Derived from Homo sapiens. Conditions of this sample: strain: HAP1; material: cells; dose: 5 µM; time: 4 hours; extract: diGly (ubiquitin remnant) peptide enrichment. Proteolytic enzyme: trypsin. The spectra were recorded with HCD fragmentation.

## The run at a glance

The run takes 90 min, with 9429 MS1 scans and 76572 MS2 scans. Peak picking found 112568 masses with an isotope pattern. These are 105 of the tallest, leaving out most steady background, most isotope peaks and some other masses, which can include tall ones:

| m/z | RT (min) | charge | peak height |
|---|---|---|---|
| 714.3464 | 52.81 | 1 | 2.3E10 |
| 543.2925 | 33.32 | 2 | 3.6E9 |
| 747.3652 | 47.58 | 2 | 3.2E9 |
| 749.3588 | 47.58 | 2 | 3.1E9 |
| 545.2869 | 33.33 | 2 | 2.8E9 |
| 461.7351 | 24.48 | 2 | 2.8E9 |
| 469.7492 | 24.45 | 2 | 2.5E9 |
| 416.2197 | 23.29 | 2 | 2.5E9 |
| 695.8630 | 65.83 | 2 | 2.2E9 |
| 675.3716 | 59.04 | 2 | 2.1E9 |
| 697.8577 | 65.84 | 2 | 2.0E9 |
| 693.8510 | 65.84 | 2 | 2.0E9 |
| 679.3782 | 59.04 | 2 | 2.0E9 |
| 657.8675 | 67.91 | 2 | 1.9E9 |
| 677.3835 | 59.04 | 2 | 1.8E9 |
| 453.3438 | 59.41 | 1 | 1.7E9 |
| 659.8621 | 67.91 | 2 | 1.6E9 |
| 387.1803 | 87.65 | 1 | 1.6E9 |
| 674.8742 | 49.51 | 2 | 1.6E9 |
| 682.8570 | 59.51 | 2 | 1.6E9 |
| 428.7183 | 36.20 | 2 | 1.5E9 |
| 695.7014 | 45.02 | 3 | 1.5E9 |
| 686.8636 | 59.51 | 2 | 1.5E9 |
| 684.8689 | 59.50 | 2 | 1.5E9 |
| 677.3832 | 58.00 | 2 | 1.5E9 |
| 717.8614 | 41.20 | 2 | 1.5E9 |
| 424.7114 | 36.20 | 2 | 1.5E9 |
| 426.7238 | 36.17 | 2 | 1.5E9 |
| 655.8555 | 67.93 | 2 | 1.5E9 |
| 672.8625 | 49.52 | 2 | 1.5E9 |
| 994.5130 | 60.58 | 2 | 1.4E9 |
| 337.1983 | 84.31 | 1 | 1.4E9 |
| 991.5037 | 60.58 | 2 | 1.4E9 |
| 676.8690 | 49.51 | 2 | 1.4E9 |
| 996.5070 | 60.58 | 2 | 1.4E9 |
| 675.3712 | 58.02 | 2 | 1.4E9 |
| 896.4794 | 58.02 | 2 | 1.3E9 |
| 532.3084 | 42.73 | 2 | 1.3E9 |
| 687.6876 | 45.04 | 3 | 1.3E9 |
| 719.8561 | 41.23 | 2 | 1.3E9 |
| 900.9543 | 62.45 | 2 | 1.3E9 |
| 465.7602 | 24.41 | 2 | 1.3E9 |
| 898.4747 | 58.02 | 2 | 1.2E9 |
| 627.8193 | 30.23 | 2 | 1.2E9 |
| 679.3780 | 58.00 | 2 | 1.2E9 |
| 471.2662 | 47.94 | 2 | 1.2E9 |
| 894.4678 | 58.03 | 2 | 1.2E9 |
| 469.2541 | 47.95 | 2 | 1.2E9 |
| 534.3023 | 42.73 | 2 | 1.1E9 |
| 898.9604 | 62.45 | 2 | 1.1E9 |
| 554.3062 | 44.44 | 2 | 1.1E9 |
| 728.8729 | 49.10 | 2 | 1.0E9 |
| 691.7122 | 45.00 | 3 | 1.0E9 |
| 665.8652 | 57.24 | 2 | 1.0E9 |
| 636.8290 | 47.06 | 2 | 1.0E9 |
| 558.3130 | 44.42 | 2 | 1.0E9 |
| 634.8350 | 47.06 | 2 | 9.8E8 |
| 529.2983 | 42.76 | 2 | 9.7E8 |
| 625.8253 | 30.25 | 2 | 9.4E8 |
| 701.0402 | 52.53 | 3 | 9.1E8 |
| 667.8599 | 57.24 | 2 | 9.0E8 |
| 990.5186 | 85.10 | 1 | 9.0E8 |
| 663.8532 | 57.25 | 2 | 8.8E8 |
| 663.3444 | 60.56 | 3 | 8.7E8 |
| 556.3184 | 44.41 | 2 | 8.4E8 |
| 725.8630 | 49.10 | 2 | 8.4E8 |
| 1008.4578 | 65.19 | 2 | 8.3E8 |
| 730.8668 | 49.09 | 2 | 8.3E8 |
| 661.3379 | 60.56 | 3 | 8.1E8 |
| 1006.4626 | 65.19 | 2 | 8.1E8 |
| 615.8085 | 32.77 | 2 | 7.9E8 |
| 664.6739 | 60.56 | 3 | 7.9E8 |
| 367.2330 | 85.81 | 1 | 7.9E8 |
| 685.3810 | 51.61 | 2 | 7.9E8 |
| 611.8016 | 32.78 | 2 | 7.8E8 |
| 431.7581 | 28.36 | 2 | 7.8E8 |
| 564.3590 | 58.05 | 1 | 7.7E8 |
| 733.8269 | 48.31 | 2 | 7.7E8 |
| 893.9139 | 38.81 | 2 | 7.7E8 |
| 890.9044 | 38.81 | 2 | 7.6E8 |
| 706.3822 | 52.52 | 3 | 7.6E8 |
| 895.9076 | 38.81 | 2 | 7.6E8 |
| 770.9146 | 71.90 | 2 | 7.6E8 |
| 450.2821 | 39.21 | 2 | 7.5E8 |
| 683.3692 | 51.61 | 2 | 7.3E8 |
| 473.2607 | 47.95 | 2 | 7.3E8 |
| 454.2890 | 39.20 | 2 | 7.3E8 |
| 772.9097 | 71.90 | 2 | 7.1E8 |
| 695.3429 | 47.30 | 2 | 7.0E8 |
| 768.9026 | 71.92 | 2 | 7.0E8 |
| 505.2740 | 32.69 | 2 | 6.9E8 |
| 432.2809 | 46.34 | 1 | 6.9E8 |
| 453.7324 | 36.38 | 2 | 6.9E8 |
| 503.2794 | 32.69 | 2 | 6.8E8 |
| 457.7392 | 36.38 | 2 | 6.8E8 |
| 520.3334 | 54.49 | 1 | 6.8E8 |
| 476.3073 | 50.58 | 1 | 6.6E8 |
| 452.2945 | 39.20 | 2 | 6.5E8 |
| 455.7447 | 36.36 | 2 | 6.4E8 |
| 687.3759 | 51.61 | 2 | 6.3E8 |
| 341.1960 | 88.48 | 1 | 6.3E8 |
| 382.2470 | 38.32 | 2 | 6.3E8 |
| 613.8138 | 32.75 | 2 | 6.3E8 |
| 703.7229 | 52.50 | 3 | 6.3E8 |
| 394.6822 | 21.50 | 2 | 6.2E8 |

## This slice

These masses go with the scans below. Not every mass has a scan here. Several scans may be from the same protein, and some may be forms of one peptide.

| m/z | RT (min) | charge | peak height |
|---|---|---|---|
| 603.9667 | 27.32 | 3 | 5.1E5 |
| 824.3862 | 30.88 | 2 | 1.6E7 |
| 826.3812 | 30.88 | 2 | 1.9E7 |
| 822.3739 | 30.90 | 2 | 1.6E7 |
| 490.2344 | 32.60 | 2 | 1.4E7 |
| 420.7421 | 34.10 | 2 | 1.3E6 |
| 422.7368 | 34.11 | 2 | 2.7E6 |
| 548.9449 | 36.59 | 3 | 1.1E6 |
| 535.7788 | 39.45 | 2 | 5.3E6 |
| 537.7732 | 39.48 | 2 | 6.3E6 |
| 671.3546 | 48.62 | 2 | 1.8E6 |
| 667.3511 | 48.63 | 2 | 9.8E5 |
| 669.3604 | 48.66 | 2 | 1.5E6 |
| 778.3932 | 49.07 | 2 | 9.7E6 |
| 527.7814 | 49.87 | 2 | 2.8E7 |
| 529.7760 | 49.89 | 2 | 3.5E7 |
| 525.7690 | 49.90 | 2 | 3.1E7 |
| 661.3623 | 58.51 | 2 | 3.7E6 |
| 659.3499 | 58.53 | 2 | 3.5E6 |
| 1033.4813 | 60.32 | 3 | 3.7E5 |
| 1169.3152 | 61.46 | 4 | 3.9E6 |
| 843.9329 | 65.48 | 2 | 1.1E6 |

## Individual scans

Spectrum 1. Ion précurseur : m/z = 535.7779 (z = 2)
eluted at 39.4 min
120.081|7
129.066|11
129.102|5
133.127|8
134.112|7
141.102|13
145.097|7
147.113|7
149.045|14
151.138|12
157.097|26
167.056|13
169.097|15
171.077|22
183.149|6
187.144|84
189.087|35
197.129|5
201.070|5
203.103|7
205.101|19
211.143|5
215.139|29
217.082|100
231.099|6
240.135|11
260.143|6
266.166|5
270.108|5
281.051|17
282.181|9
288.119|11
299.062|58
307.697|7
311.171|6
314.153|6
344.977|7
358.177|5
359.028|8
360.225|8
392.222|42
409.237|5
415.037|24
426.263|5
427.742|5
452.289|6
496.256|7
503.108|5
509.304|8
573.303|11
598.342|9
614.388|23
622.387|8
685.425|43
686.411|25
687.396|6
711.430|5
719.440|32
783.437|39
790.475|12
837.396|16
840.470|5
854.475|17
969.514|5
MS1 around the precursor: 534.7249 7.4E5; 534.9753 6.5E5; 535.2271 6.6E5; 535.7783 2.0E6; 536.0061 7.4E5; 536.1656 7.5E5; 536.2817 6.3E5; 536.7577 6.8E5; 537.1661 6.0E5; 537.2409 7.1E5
Candidates: {"TDAPLM(ox)QFK(+4)": 0.99}
Ions assigned:
151.138 → y1
426.263 → y3
573.303 → y4
783.437 → y6
392.222 → y6++
854.475 → y7
427.742 → y7++
217.082 → b2
288.119 → b3
133.127 → y1-H2O
134.112 → y1-NH3
409.237 → y3-NH3
509.304 → y4-CH4SO
622.387 → y5-CH4SO
719.440 → y6-CH4SO
360.225 → y6-CH4SO++
790.475 → y7-CH4SO
270.108 → b3-H2O
189.087 → a2
282.181 → internal APL
358.177 → internal PLM(ox)
120.081 → immonium F

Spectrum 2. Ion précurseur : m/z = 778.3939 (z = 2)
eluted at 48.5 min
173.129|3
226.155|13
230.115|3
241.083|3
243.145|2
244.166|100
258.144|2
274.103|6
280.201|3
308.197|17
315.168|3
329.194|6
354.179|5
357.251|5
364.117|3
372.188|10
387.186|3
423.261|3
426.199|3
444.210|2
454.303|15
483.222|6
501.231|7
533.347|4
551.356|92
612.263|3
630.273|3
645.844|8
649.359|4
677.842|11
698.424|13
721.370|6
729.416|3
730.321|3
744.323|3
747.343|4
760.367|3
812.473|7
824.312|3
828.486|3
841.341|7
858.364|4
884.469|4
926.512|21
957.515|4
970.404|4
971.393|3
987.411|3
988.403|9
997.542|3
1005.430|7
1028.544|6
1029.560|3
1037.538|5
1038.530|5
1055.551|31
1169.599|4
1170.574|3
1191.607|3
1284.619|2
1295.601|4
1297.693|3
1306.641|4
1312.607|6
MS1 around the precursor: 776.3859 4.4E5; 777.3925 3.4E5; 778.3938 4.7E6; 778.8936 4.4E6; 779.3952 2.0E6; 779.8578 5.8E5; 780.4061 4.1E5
Candidates: {"(ac)-SEK(gg)ENNFPPLPK": 0.99}
Ions assigned:
244.166 → y2
357.251 → y3
454.303 → y4
551.356 → y5
698.424 → y6
812.473 → y7
926.512 → y8
1055.551 → y9
1297.693 → y10
649.359 → y10++
501.231 → b3
630.273 → b4
744.323 → b5
858.364 → b6
1005.430 → b7
1312.607 → b10
226.155 → y2-H2O
1037.538 → y9-H2O
1038.530 → y9-NH3
241.083 → b2-H2O
483.222 → b3-H2O
612.263 → b4-H2O
841.341 → b6-NH3
987.411 → b7-H2O
988.403 → b7-NH3
1295.601 → b10-NH3
1284.619 → a10
308.197 → internal PPL
354.179 → internal EK(gg)-H2O
372.188 → internal EK(gg)

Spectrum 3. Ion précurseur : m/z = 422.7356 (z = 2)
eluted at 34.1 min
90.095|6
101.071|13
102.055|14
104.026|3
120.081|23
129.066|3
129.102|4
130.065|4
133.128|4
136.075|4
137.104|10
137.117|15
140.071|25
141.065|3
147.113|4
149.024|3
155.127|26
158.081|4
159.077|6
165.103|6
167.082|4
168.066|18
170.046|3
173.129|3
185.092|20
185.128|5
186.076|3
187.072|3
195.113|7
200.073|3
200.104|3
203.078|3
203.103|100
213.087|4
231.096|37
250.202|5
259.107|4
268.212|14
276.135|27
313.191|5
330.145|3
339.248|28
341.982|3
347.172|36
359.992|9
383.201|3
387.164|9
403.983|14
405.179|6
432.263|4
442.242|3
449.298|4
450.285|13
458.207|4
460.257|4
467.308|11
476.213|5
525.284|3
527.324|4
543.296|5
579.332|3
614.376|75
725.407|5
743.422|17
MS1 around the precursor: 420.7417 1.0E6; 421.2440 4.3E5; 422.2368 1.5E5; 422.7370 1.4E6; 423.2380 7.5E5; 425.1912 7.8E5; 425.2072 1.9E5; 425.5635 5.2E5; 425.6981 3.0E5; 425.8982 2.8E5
Candidates: {"TEFQALK(+8)": 0.99}
Ions assigned:
155.127 → y1
268.212 → y2
339.248 → y3
467.308 → y4
614.376 → y5
743.422 → y6
231.096 → b2
137.117 → y1-H2O
250.202 → y2-H2O
449.298 → y4-H2O
450.285 → y4-NH3
725.407 → y6-H2O
213.087 → b2-H2O
203.103 → a2
185.128 → internal AL
200.104 → internal QA
276.135 → internal FQ
313.191 → internal QAL
347.172 → internal FQA
405.179 → internal EFQ
460.257 → internal FQAL
476.213 → internal EFQA
101.071 → immonium Q
102.055 → immonium E
120.081 → immonium F

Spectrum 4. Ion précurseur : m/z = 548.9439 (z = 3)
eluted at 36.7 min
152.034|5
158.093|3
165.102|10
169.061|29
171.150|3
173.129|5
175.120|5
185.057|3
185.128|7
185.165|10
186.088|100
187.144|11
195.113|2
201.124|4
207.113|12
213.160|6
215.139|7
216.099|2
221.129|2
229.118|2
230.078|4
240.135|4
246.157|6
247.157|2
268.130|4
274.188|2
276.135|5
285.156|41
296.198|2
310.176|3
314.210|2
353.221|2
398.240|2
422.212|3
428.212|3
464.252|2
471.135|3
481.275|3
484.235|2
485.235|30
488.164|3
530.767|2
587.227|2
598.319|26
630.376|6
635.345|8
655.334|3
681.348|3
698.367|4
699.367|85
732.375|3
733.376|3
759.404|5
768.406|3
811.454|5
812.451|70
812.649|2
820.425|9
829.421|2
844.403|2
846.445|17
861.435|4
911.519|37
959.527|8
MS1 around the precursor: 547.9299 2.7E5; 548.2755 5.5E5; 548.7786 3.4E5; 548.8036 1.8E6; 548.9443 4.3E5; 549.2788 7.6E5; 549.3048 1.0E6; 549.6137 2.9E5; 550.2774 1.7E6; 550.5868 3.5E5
Candidates: {"DNEEVVLSENK(gg)VR": 0.99}
Ions assigned:
175.120 → y1
274.188 → y2
630.376 → y4
759.404 → y5
846.445 → y6
959.527 → y7
230.078 → b2
488.164 → b4
587.227 → b5
158.093 → y1-NH3
829.421 → y6-NH3
635.345 → y10-NH3++
699.367 → y11-H2O++
471.135 → b4-NH3

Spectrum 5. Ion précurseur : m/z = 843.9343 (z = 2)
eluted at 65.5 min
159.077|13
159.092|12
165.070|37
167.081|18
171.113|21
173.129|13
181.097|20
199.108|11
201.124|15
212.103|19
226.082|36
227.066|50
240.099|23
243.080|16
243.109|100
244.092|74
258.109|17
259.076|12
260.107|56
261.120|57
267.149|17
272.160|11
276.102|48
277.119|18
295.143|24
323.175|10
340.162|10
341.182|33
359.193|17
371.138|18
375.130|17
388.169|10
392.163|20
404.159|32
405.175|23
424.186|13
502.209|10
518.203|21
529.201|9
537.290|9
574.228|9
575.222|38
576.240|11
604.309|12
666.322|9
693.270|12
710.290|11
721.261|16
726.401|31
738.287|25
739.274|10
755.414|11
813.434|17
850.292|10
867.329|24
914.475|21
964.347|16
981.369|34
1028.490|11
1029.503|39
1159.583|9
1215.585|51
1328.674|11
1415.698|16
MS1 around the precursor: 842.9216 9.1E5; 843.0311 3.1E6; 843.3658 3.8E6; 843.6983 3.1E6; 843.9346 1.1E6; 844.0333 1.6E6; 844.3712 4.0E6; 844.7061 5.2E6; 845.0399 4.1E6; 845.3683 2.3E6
Candidates: {"TGLSLWDTSPSYIDK(+4)": 0.99}
Ions assigned:
726.401 → y6
813.434 → y7
914.475 → y8
1029.503 → y9
1215.585 → y10
1328.674 → y11
1415.698 → y12
159.077 → b2
272.160 → b3
359.193 → b4
341.182 → b4-H2O
159.092 → immonium W

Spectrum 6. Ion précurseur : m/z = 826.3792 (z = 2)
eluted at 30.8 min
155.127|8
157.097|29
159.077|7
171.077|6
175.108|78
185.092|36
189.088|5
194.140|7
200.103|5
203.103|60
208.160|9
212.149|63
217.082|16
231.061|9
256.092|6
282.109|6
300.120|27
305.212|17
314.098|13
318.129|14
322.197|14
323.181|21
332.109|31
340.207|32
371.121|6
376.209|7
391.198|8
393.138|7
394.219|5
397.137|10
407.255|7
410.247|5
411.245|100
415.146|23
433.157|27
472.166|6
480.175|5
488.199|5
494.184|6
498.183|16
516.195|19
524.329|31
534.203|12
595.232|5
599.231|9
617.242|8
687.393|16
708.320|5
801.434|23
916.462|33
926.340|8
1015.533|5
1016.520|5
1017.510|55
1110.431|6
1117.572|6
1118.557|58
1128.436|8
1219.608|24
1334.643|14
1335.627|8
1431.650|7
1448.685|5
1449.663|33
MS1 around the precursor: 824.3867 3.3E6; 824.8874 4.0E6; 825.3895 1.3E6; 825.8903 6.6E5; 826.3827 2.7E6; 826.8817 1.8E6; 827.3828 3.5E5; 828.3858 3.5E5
Candidates: {"TTDDTTTDNYIAQGK(+8)": 0.99}
Ions assigned:
155.127 → y1
212.149 → y2
340.207 → y3
411.245 → y4
524.329 → y5
687.393 → y6
801.434 → y7
916.462 → y8
1017.510 → y9
1118.557 → y10
1219.608 → y11
1334.643 → y12
1449.663 → y13
203.103 → b2
318.129 → b3
433.157 → b4
534.203 → b5
1128.436 → b10
322.197 → y3-H2O
323.181 → y3-NH3
394.219 → y4-NH3
1431.650 → y13-H2O
185.092 → b2-H2O
300.120 → b3-H2O
415.146 → b4-H2O
516.195 → b5-H2O
617.242 → b6-H2O
1110.431 → b10-H2O
175.108 → a2
189.088 → internal TD-CO
200.103 → internal AQ
217.082 → internal TD
231.061 → internal DD
314.098 → internal TDD-H2O
332.109 → internal TDD
391.198 → internal NYI
393.138 → internal DNY

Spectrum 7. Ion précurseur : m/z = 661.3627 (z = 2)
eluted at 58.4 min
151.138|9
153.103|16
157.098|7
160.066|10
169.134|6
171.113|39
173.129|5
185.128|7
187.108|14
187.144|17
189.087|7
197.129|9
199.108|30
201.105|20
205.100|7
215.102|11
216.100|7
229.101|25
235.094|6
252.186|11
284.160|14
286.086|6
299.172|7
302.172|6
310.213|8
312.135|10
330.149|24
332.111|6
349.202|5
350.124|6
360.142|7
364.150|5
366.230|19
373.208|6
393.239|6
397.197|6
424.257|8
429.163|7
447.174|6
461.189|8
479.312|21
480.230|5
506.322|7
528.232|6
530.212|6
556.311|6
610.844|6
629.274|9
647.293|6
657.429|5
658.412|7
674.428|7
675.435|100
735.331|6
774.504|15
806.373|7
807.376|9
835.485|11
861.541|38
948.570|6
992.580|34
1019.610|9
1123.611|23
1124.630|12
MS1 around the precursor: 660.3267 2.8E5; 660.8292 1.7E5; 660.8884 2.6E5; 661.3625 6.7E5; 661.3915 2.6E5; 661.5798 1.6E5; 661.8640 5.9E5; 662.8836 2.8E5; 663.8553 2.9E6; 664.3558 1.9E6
Candidates: {"TPMMSVPVLNTK(+4)": 0.99}
Ions assigned:
151.138 → y1
252.186 → y2
366.230 → y3
479.312 → y4
675.435 → y6
774.504 → y7
861.541 → y8
992.580 → y9
1123.611 → y10
610.844 → y11++
199.108 → b2
330.149 → b3
461.189 → b4
647.293 → b6
349.202 → y3-NH3
657.429 → y6-H2O
658.412 → y6-NH3
312.135 → b3-H2O
530.212 → b5-H2O
629.274 → b6-H2O
171.113 → a2
169.134 → internal VP-CO
187.108 → internal SV
197.129 → internal VP
201.105 → internal PM-CO
216.100 → internal NT
229.101 → internal PM
284.160 → internal SVP
310.213 → internal PVL
332.111 → internal MMS-H2O
350.124 → internal MMS
360.142 → internal PMM
424.257 → internal PVLN
447.174 → internal PMMS

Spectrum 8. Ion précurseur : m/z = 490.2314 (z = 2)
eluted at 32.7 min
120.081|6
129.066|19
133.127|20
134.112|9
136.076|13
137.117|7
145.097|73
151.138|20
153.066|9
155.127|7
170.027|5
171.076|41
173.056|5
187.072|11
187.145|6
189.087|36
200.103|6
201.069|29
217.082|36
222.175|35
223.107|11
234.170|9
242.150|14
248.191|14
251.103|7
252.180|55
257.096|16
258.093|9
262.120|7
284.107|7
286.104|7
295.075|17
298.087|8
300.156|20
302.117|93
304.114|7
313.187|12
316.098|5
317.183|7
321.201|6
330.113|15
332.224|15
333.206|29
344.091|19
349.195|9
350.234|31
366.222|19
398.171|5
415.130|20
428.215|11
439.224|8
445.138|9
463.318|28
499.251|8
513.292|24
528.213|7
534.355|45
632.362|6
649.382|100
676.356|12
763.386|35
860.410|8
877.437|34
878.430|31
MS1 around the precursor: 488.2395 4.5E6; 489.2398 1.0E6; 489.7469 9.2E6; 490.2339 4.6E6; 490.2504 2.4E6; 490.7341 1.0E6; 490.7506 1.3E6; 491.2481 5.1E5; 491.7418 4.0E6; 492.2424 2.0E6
Candidates: {"TDSYFNPK(+8)": 0.90}
Ions assigned:
155.127 → y1
252.180 → y2
366.222 → y3
513.292 → y4
676.356 → y5
763.386 → y6
217.082 → b2
304.114 → b3
137.117 → y1-H2O
234.170 → y2-H2O
349.195 → y3-NH3
860.410 → y7-H2O
286.104 → b3-H2O
189.087 → a2
398.171 → internal SYF
120.081 → immonium F
136.076 → immonium Y

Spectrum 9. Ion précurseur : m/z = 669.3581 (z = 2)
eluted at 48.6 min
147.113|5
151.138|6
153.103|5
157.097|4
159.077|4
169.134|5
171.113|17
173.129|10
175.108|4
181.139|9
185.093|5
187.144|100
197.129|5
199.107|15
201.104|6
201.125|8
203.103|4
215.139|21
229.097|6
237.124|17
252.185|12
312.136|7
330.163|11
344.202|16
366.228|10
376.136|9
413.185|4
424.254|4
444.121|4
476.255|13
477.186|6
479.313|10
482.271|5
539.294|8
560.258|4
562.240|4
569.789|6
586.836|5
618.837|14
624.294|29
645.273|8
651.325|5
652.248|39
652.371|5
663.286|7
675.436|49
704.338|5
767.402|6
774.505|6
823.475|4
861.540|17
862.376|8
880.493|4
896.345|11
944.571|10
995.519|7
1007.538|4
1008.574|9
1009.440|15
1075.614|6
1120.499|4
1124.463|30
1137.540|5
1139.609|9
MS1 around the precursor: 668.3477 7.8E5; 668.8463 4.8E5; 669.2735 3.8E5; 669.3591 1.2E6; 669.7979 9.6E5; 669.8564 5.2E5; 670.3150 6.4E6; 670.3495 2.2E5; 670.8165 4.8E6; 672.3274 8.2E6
Relative to scan 7, this peptide measures about 15.99 Da heavier. Shared peaks include scan 7's b2, y1, y2, y3, y4, y6, y7 and y8. Moved by the same mass, divided by the ion's charge: scan 7's b4 to 477.186, b6 to 663.286, y9 to 1008.574, y10 to 1139.609, y11++ to 618.837.
Candidates: {"TPMM(ox)SVPVLNTK(+4)": 0.98}
Ions assigned:
151.138 → y1
252.185 → y2
366.228 → y3
479.313 → y4
675.436 → y6
774.505 → y7
861.540 → y8
1008.574 → y9
1139.609 → y10
618.837 → y11++
199.107 → b2
477.186 → b4
663.286 → b6
944.571 → y9-CH4SO
1075.614 → y10-CH4SO
586.836 → y11-CH4SO++
312.136 → b3-H2O
413.185 → b4-CH4SO
645.273 → b6-H2O
171.113 → a2
376.136 → internal PMM(ox)
424.254 → internal PVLN
562.240 → internal PMM(ox)SV

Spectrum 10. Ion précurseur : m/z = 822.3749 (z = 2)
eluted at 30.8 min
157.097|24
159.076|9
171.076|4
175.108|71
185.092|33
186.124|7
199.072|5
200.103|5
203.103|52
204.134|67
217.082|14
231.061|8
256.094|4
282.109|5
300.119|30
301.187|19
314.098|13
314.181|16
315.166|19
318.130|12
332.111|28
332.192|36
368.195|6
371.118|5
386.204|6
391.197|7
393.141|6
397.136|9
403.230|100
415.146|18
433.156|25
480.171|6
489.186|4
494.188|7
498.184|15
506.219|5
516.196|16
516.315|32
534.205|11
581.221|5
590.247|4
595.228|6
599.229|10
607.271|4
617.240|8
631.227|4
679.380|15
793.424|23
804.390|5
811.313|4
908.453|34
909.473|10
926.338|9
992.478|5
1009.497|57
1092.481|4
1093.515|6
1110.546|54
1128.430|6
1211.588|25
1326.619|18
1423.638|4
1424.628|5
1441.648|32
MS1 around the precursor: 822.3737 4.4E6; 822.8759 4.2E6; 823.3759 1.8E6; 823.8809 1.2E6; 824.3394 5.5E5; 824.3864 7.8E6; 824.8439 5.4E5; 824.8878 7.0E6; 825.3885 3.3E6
Against scan 6, this peptide measures about 8.01 Da lighter. Recurring here: scan 6's b2, b3, b4, b5 and b10. Moved by the same mass: that scan's y2 to 204.134, y3 to 332.192, y4 to 403.230, y5 to 516.315, y6 to 679.380.
Candidates: {"TTDDTTTDNYIAQGK": 0.99}
Ions assigned:
204.134 → y2
332.192 → y3
403.230 → y4
516.315 → y5
679.380 → y6
793.424 → y7
908.453 → y8
1009.497 → y9
1110.546 → y10
1211.588 → y11
1326.619 → y12
1441.648 → y13
203.103 → b2
318.130 → b3
433.156 → b4
534.205 → b5
1128.430 → b10
186.124 → y2-H2O
314.181 → y3-H2O
315.166 → y3-NH3
386.204 → y4-NH3
992.478 → y9-NH3
1093.515 → y10-NH3
1423.638 → y13-H2O
1424.628 → y13-NH3
185.092 → b2-H2O
300.119 → b3-H2O
415.146 → b4-H2O
516.196 → b5-H2O
617.240 → b6-H2O
175.108 → a2
199.072 → internal TD-H2O
200.103 → internal AQ
217.082 → internal TD
231.061 → internal DD
314.098 → internal TDD-H2O
332.111 → internal TDD
391.197 → internal NYI
393.141 → internal DNY
494.188 → internal TDNY

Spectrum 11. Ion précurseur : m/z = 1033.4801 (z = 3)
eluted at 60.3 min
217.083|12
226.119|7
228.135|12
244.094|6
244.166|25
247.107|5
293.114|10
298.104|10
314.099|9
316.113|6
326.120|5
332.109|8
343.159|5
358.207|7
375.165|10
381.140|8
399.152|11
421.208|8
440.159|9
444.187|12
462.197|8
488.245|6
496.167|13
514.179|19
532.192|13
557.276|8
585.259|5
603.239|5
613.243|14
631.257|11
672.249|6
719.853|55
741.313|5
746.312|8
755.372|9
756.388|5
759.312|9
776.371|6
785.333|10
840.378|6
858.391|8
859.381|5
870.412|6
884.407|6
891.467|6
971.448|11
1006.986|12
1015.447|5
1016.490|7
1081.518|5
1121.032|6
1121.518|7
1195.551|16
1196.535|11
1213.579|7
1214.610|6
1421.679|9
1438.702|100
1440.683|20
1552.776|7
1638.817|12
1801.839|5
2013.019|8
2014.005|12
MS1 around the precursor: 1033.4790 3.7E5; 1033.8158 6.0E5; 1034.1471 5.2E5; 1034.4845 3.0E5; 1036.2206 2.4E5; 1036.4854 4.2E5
Candidates: {"EADTDVQVC[+125.0477]PNYSIPQK[+114.0429]TDSYFNPK": 0.90}
Ions assigned:
244.166 → y2
358.207 → y3
755.372 → y6
870.412 → y7
971.448 → y8
1213.579 → y9
1438.702 → y11
719.853 → y11++
1638.817 → y13
1006.986 → y16++
1121.032 → y17++
316.113 → b3
532.192 → b5
631.257 → b6
759.312 → b7
858.391 → b8
488.245 → y4-NH3
1195.551 → y9-H2O
1196.535 → y9-NH3
1421.679 → y11-NH3
1440.683 → y23-H2O++
298.104 → b3-H2O
399.152 → b4-H2O
514.179 → b5-H2O
613.243 → b6-H2O
741.313 → b7-H2O
840.378 → b8-H2O
217.083 → internal DT
226.119 → internal PQ
228.135 → internal VQ
314.099 → internal DTD-H2O
326.120 → internal C[+125.0477]P
332.109 → internal DTD
343.159 → internal DVQ
375.165 → internal PNY
440.159 → internal C[+125.0477]PN
462.197 → internal PNYS

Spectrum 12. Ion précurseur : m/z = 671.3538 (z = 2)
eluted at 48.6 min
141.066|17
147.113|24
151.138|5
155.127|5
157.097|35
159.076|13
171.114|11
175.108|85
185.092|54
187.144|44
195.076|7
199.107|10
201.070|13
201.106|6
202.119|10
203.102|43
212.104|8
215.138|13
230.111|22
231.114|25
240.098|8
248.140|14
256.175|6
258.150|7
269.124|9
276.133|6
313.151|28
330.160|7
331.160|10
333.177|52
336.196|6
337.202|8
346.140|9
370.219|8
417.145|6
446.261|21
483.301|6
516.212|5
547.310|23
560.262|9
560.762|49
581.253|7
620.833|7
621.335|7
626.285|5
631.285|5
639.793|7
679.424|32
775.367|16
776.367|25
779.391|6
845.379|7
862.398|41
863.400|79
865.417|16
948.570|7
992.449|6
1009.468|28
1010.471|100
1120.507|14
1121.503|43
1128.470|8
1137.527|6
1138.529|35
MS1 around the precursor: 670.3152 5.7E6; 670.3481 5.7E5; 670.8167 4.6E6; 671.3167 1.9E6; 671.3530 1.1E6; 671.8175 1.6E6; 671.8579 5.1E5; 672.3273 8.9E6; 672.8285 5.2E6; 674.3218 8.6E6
Relative to scan 9, this peptide measures about 3.99 Da heavier. The peaks in common include scan 9's b2. Moved by the same mass: that scan's y1 to 155.127, y2 to 256.175, y3 to 370.219, y4 to 483.301, y6 to 679.424.
Candidates: {"TPM(ox)MSVPVLNTK(+8)": 0.50, "TPMM(ox)SVPVLNTK(+8)": 0.25}
The site of the modification is ambiguous.
Ions assigned for the leading candidate:
155.127 → y1
256.175 → y2
370.219 → y3
483.301 → y4
679.424 → y6
620.833 → y11++
199.107 → b2
346.140 → b3
171.114 → a2
621.335 → y11++ isotope

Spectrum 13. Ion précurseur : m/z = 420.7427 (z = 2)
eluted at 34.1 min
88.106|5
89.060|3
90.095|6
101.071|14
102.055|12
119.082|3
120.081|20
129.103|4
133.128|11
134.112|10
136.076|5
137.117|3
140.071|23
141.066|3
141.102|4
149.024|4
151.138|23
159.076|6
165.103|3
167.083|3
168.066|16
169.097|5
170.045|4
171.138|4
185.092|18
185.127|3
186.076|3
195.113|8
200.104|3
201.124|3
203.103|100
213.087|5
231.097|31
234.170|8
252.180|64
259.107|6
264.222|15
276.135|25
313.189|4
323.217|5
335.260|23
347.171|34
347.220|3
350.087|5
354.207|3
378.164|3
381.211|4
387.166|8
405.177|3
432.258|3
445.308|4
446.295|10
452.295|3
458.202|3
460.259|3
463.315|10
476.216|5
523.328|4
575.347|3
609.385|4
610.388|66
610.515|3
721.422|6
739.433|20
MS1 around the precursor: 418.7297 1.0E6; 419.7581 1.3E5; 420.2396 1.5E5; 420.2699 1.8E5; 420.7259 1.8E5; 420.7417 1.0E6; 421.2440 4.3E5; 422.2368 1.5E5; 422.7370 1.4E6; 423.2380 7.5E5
Relative to scan 3, this peptide measures about 3.99 Da lighter. Recurring here: that scan's b2. Shifted by that mass: that scan's y1 to 151.138, y2 to 264.222, y3 to 335.260, y4 to 463.315, y5 to 610.388.
Candidates: {"TEFQALK(+4)": 0.99}
Ions assigned:
151.138 → y1
264.222 → y2
335.260 → y3
463.315 → y4
610.388 → y5
739.433 → y6
231.097 → b2
378.164 → b3
133.128 → y1-H2O
134.112 → y1-NH3
445.308 → y4-H2O
446.295 → y4-NH3
721.422 → y6-H2O
213.087 → b2-H2O
203.103 → a2
185.127 → internal AL
200.104 → internal QA
276.135 → internal FQ
313.189 → internal QAL
347.171 → internal FQA
387.166 → internal EFQ-H2O
405.177 → internal EFQ
476.216 → internal EFQA
101.071 → immonium Q
102.055 → immonium E
120.081 → immonium F

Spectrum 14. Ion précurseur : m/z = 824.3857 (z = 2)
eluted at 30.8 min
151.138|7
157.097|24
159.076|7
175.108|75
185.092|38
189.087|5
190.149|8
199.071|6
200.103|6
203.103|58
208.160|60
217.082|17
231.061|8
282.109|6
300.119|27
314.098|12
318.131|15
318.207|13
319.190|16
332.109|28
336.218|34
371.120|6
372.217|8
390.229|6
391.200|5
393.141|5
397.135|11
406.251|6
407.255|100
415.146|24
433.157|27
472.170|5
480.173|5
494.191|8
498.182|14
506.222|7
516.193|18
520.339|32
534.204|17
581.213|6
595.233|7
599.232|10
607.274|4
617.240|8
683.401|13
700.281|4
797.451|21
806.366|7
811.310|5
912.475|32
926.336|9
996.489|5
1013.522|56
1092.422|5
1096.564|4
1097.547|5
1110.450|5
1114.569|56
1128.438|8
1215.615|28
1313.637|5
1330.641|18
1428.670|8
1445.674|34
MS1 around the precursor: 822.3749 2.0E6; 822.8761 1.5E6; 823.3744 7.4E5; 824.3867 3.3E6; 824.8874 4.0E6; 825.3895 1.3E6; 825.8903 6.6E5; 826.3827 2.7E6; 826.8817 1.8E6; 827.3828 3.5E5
Relative to scan 10, the neutral mass is about 4.02 Da heavier. The peaks in common include scan 10's b2, b3, b4, b5 and b10. Shifted by that mass: that scan's y2 to 208.160, y3 to 336.218, y4 to 407.255, y5 to 520.339, y6 to 683.401.
Candidates: {"TTDDTTTDNYIAQGK(+4)": 0.99}
Ions assigned:
151.138 → y1
208.160 → y2
336.218 → y3
407.255 → y4
520.339 → y5
683.401 → y6
797.451 → y7
912.475 → y8
1013.522 → y9
1114.569 → y10
1215.615 → y11
1330.641 → y12
1445.674 → y13
203.103 → b2
318.131 → b3
433.157 → b4
534.204 → b5
1128.438 → b10
190.149 → y2-H2O
318.207 → y3-H2O
319.190 → y3-NH3
390.229 → y4-NH3
996.489 → y9-NH3
1096.564 → y10-H2O
1097.547 → y10-NH3
185.092 → b2-H2O
300.119 → b3-H2O
415.146 → b4-H2O
516.193 → b5-H2O
617.240 → b6-H2O
175.108 → a2
189.087 → internal TD-CO
199.071 → internal TD-H2O
200.103 → internal AQ
217.082 → internal TD
231.061 → internal DD
314.098 → internal TDD-H2O
332.109 → internal TDD
391.200 → internal NYI
393.141 → internal DNY
494.191 → internal TDNY
506.222 → internal DNYI

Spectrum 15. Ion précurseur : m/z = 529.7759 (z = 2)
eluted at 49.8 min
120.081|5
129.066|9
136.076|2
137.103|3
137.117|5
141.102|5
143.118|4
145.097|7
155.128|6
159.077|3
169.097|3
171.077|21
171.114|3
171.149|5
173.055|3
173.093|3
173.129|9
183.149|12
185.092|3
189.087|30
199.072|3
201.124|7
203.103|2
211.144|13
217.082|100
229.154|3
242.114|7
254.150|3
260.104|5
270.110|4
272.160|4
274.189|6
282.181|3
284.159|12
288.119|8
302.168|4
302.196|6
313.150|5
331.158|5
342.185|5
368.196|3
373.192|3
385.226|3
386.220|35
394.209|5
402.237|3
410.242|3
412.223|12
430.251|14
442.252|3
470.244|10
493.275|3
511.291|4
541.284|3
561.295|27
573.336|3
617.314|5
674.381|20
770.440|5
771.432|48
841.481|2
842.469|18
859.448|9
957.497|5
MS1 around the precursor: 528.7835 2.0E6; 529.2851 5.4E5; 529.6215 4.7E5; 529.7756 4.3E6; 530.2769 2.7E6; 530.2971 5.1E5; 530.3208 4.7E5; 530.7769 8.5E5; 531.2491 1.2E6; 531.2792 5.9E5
Compared with scan 1, this peptide measures about 12.00 Da lighter. Shared peaks include that scan's b2 and b3. Shifted by that mass, divided by the ion's charge: scan 1's y4 to 561.295, y6 to 771.432, y6++ to 386.220, y7 to 842.469.
Candidates: {"TDAPLMQFK(+8)": 0.99}
Ions assigned:
155.128 → y1
302.196 → y2
430.251 → y3
561.295 → y4
674.381 → y5
771.432 → y6
386.220 → y6++
842.469 → y7
957.497 → y8
217.082 → b2
288.119 → b3
137.117 → y1-H2O
470.244 → y8-H2O++
199.072 → b2-H2O
270.110 → b3-H2O
189.087 → a2
141.102 → internal AP-CO
169.097 → internal AP
183.149 → internal PL-CO
211.144 → internal PL
260.104 → internal MQ
282.181 → internal APL
342.185 → internal PLM
373.192 → internal LMQ
617.314 → internal PLMQF
120.081 → immonium F

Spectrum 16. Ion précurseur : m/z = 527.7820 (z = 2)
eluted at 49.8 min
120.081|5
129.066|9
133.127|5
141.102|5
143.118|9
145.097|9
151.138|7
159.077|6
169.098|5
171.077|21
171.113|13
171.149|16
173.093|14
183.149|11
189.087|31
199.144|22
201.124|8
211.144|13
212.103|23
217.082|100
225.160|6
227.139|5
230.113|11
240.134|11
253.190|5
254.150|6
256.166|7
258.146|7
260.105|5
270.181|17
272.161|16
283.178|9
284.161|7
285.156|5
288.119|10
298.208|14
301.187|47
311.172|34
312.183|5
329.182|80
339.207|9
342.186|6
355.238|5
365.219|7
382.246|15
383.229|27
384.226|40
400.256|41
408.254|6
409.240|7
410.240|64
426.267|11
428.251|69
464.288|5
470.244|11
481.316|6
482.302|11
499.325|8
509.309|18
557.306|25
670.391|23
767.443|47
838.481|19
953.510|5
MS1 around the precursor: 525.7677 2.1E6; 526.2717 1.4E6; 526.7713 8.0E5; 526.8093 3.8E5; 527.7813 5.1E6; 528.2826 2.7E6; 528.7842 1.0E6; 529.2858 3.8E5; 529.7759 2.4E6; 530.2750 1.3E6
Relative to scan 1, the neutral mass is about 15.99 Da lighter. The peaks in common include that scan's b2, b3, y1 and y3. Moved by the same mass, divided by the ion's charge: scan 1's y4 to 557.306, y6 to 767.443, y6++ to 384.226, y7 to 838.481.
Candidates: {"TDAPLMQFK(+4)": 0.99}
Ions assigned:
151.138 → y1
298.208 → y2
426.267 → y3
557.306 → y4
670.391 → y5
767.443 → y6
384.226 → y6++
838.481 → y7
953.510 → y8
217.082 → b2
288.119 → b3
133.127 → y1-H2O
408.254 → y3-H2O
409.240 → y3-NH3
189.087 → a2
342.186 → internal PLM
470.244 → internal PLMQ
120.081 → immonium F

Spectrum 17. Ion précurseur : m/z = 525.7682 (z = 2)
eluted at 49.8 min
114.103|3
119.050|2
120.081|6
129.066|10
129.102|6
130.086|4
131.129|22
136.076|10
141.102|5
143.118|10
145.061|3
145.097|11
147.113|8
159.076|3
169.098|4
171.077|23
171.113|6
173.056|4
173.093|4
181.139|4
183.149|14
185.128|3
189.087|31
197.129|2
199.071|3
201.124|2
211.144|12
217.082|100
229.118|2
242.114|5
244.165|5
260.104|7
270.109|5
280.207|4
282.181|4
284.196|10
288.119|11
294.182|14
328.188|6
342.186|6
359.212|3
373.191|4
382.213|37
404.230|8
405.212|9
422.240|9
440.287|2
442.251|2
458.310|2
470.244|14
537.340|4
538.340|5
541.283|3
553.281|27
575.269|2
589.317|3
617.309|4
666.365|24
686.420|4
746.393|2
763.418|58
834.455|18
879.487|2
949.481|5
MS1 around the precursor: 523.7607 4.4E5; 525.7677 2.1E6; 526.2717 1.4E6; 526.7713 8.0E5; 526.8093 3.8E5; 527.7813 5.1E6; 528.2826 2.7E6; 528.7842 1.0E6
Against scan 16, this peptide measures about 4.03 Da lighter. Shared peaks include scan 16's b2 and b3. Moved by the same mass: scan 16's y1 to 147.113, y2 to 294.182, y3 to 422.240, y4 to 553.281, y5 to 666.365.
Candidates: {"TDAPLMQFK": 0.99}
Ions assigned:
147.113 → y1
294.182 → y2
422.240 → y3
553.281 → y4
666.365 → y5
763.418 → y6
382.213 → y6++
834.455 → y7
949.481 → y8
217.082 → b2
288.119 → b3
129.102 → y1-H2O
130.086 → y1-NH3
404.230 → y3-H2O
405.212 → y3-NH3
746.393 → y6-NH3
199.071 → b2-H2O
270.109 → b3-H2O
189.087 → a2
141.102 → internal AP-CO
169.098 → internal AP
183.149 → internal PL-CO
211.144 → internal PL
282.181 → internal APL
342.186 → internal PLM
373.191 → internal LMQ
470.244 → internal PLMQ
617.309 → internal PLMQF
120.081 → immonium F

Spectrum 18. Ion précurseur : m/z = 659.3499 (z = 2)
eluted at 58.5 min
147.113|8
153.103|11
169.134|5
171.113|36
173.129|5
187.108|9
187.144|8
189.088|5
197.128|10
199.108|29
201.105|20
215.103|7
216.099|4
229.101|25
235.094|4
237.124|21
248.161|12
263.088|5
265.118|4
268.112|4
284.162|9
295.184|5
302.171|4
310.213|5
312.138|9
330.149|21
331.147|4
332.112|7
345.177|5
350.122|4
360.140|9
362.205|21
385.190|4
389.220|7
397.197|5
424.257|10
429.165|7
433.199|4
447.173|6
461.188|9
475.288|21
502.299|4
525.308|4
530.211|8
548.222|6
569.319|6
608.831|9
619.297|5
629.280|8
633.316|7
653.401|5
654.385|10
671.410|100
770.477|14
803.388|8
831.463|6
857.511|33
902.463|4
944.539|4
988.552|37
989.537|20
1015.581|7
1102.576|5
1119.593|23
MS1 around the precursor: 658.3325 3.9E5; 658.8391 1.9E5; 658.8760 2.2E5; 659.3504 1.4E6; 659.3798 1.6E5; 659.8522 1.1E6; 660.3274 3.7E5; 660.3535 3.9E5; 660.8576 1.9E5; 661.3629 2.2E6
Against scan 7, the neutral mass is about 4.03 Da lighter. Recurring here: that scan's b2, b3 and b4. Shifted by that mass: that scan's y1 to 147.113, y2 to 248.161, y3 to 362.205, y4 to 475.288, y6 to 671.410.
Candidates: {"TPMMSVPVLNTK": 0.99}
Ions assigned:
147.113 → y1
248.161 → y2
362.205 → y3
475.288 → y4
671.410 → y6
770.477 → y7
857.511 → y8
988.552 → y9
1119.593 → y10
608.831 → y11++
199.108 → b2
330.149 → b3
461.188 → b4
548.222 → b5
345.177 → y3-NH3
653.401 → y6-H2O
654.385 → y6-NH3
1102.576 → y10-NH3
312.138 → b3-H2O
530.211 → b5-H2O
629.280 → b6-H2O
171.113 → a2
169.134 → internal VP-CO
187.108 → internal SV
197.128 → internal VP
201.105 → internal PM-CO
216.099 → internal NT
229.101 → internal PM
235.094 → internal MM-CO
263.088 → internal MM
284.162 → internal SVP
310.213 → internal PVL
332.112 → internal MMS-H2O
350.122 → internal MMS
360.140 → internal PMM
424.257 → internal PVLN
447.173 → internal PMMS
525.308 → internal PVLNT

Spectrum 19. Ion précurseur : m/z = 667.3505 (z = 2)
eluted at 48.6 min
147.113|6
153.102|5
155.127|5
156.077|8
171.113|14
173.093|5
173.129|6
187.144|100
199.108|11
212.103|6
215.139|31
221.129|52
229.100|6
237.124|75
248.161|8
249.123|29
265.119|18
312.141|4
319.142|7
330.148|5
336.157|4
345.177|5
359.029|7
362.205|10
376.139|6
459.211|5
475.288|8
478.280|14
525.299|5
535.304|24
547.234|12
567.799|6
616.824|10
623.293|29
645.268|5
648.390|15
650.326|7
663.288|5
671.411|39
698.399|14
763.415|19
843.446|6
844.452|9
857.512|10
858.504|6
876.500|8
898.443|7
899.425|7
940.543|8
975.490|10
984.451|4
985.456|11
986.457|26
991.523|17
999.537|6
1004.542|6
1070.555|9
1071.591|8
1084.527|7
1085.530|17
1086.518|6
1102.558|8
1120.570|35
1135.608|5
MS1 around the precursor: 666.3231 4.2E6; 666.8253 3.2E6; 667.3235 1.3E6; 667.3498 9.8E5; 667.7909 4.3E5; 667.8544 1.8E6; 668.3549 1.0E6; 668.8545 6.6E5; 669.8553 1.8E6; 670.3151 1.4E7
Compared with scan 9, this peptide measures about 4.02 Da lighter. Shared peaks include scan 9's b2 and b6. Moved by the same mass: that scan's y3 to 362.205, y4 to 475.288, y6 to 671.411, y8 to 857.512, y9 to 1004.542.
Candidates: {"TPMM(ox)SVPVLNTK": 0.99}
Ions assigned:
147.113 → y1
248.161 → y2
362.205 → y3
475.288 → y4
671.411 → y6
857.512 → y8
1004.542 → y9
616.824 → y11++
199.108 → b2
330.148 → b3
663.288 → b6
345.177 → y3-NH3
940.543 → y9-CH4SO
1071.591 → y10-CH4SO
312.141 → b3-H2O
171.113 → a2

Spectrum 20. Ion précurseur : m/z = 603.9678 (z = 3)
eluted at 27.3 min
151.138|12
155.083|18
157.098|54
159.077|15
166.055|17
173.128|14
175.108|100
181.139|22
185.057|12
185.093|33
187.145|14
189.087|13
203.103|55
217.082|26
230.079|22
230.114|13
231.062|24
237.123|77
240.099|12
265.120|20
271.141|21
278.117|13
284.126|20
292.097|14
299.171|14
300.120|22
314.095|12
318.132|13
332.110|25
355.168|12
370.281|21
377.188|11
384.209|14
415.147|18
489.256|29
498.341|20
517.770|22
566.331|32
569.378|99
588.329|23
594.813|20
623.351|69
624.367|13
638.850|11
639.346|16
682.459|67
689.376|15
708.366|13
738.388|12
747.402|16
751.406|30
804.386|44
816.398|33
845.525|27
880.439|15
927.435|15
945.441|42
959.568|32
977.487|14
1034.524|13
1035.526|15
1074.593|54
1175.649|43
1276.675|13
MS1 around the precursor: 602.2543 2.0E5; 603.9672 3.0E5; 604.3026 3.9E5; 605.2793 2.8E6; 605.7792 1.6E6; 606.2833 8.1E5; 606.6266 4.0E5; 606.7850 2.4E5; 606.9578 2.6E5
Relative to scan 14, the neutral mass is about 162.12 Da heavier. Recurring here: that scan's b2 and b3. Shifted by that mass: scan 14's y2 to 370.281 (y3 here), y3 to 498.341 (y4 here), y4 to 569.378 (y5 here), y5 to 682.459 (y6 here), y6 to 845.525 (y7 here).
Candidates: {"TTDDTTTDNYIAQGK(+4)R(+6)": 0.99}
Ions assigned:
181.139 → y1
370.281 → y3
498.341 → y4
569.378 → y5
682.459 → y6
845.525 → y7
959.568 → y8
1074.593 → y9
1175.649 → y10
588.329 → y10++
1276.675 → y11
638.850 → y11++
689.376 → y12++
203.103 → b2
318.132 → b3
185.093 → b2-H2O
300.120 → b3-H2O
415.147 → b4-H2O
175.108 → a2
189.087 → internal TD-CO
217.082 → internal TD
230.079 → internal DN
231.062 → internal DD
278.117 → internal NY
332.110 → internal TDD
639.346 → y11++ isotope

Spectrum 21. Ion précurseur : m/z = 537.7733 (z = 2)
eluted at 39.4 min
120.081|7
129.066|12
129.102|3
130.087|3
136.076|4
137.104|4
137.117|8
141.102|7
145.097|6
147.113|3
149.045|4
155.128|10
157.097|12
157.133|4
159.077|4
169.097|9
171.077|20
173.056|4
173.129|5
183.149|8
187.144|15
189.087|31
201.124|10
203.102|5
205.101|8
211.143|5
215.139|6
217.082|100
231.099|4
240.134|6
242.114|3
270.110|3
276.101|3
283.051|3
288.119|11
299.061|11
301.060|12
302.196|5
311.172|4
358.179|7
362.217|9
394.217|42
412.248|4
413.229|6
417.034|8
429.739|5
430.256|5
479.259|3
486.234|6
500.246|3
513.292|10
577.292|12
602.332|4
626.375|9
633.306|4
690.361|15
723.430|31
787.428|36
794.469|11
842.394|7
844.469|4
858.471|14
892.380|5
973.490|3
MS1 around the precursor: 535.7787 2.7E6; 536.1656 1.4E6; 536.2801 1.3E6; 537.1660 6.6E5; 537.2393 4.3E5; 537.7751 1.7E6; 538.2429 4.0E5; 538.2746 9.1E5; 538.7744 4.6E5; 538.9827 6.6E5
Relative to scan 15, the neutral mass is about 15.99 Da heavier. Shared peaks include scan 15's b2, b3, y1, y2 and y3. Moved by the same mass, divided by the ion's charge: scan 15's y4 to 577.292, y6 to 787.428, y6++ to 394.217, y7 to 858.471, y8 to 973.490.
Candidates: {"TDAPLM(ox)QFK(+8)": 0.99}
Ions assigned:
155.128 → y1
302.196 → y2
430.256 → y3
577.292 → y4
787.428 → y6
394.217 → y6++
858.471 → y7
429.739 → y7++
973.490 → y8
217.082 → b2
288.119 → b3
137.117 → y1-H2O
413.229 → y3-NH3
513.292 → y4-CH4SO
626.375 → y5-CH4SO
723.430 → y6-CH4SO
362.217 → y6-CH4SO++
794.469 → y7-CH4SO
270.110 → b3-H2O
189.087 → a2
141.102 → internal AP-CO
169.097 → internal AP
183.149 → internal PL-CO
211.143 → internal PL
276.101 → internal M(ox)Q
358.179 → internal PLM(ox)
633.306 → internal PLM(ox)QF
120.081 → immonium F

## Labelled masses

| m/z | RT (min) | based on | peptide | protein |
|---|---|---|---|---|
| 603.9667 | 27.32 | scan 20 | TTDDTTTDNYIAQGK(+4)R(+6) | TRMT1L |
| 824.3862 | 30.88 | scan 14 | TTDDTTTDNYIAQGK(+4) | TRMT1L |
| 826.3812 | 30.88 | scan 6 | TTDDTTTDNYIAQGK(+8) | TRMT1L |
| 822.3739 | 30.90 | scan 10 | TTDDTTTDNYIAQGK | TRMT1L |
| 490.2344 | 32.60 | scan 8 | TDSYFNPK(+8) | TRMT1L |
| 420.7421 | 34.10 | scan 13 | TEFQALK(+4) | PPP1R9A |
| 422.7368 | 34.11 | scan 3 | TEFQALK(+8) | PPP1R9A |
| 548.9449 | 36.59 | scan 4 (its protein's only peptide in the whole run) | DNEEVVLSENK(gg)VR | CENPQ (rests on one peptide) |
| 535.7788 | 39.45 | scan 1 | TDAPLM(ox)QFK(+4) | TRMT1L |
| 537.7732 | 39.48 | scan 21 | TDAPLM(ox)QFK(+8) | TRMT1L |
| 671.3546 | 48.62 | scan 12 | TPM(ox)MSVPVLNTK(+8) (uncertain) | POLR1A, if the peptide is right |
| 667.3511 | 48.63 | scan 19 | TPMM(ox)SVPVLNTK | POLR1A |
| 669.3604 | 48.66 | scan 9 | TPMM(ox)SVPVLNTK(+4) | POLR1A |
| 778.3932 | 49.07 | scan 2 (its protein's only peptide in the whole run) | (ac)-SEK(gg)ENNFPPLPK | SCAMP4 (rests on one peptide) |
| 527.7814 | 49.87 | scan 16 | TDAPLMQFK(+4) | TRMT1L |
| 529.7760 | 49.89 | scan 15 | TDAPLMQFK(+8) | TRMT1L |
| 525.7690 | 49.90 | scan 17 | TDAPLMQFK | TRMT1L |
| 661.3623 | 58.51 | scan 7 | TPMMSVPVLNTK(+4) | POLR1A |
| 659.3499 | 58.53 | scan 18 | TPMMSVPVLNTK | POLR1A |
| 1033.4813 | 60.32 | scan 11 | EADTDVQVC[+125.0477]PNYSIPQK[+114.0429]TDSYFNPK | TRMT1L |
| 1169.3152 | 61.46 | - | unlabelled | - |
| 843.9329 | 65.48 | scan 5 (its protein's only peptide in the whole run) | TGLSLWDTSPSYIDK(+4) | CHEK1 (rests on one peptide) |

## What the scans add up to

- Scans 1, 6, 8, 10, 11, 14, 15, 16, 17, 20 and 21: 5 peptides of tRNA (guanine(27)-N(2))-dimethyltransferase (TRMT1L, Q7Z2T5). These scans cover residues 231-255, 595-610 and 677-685 of its 733 residues.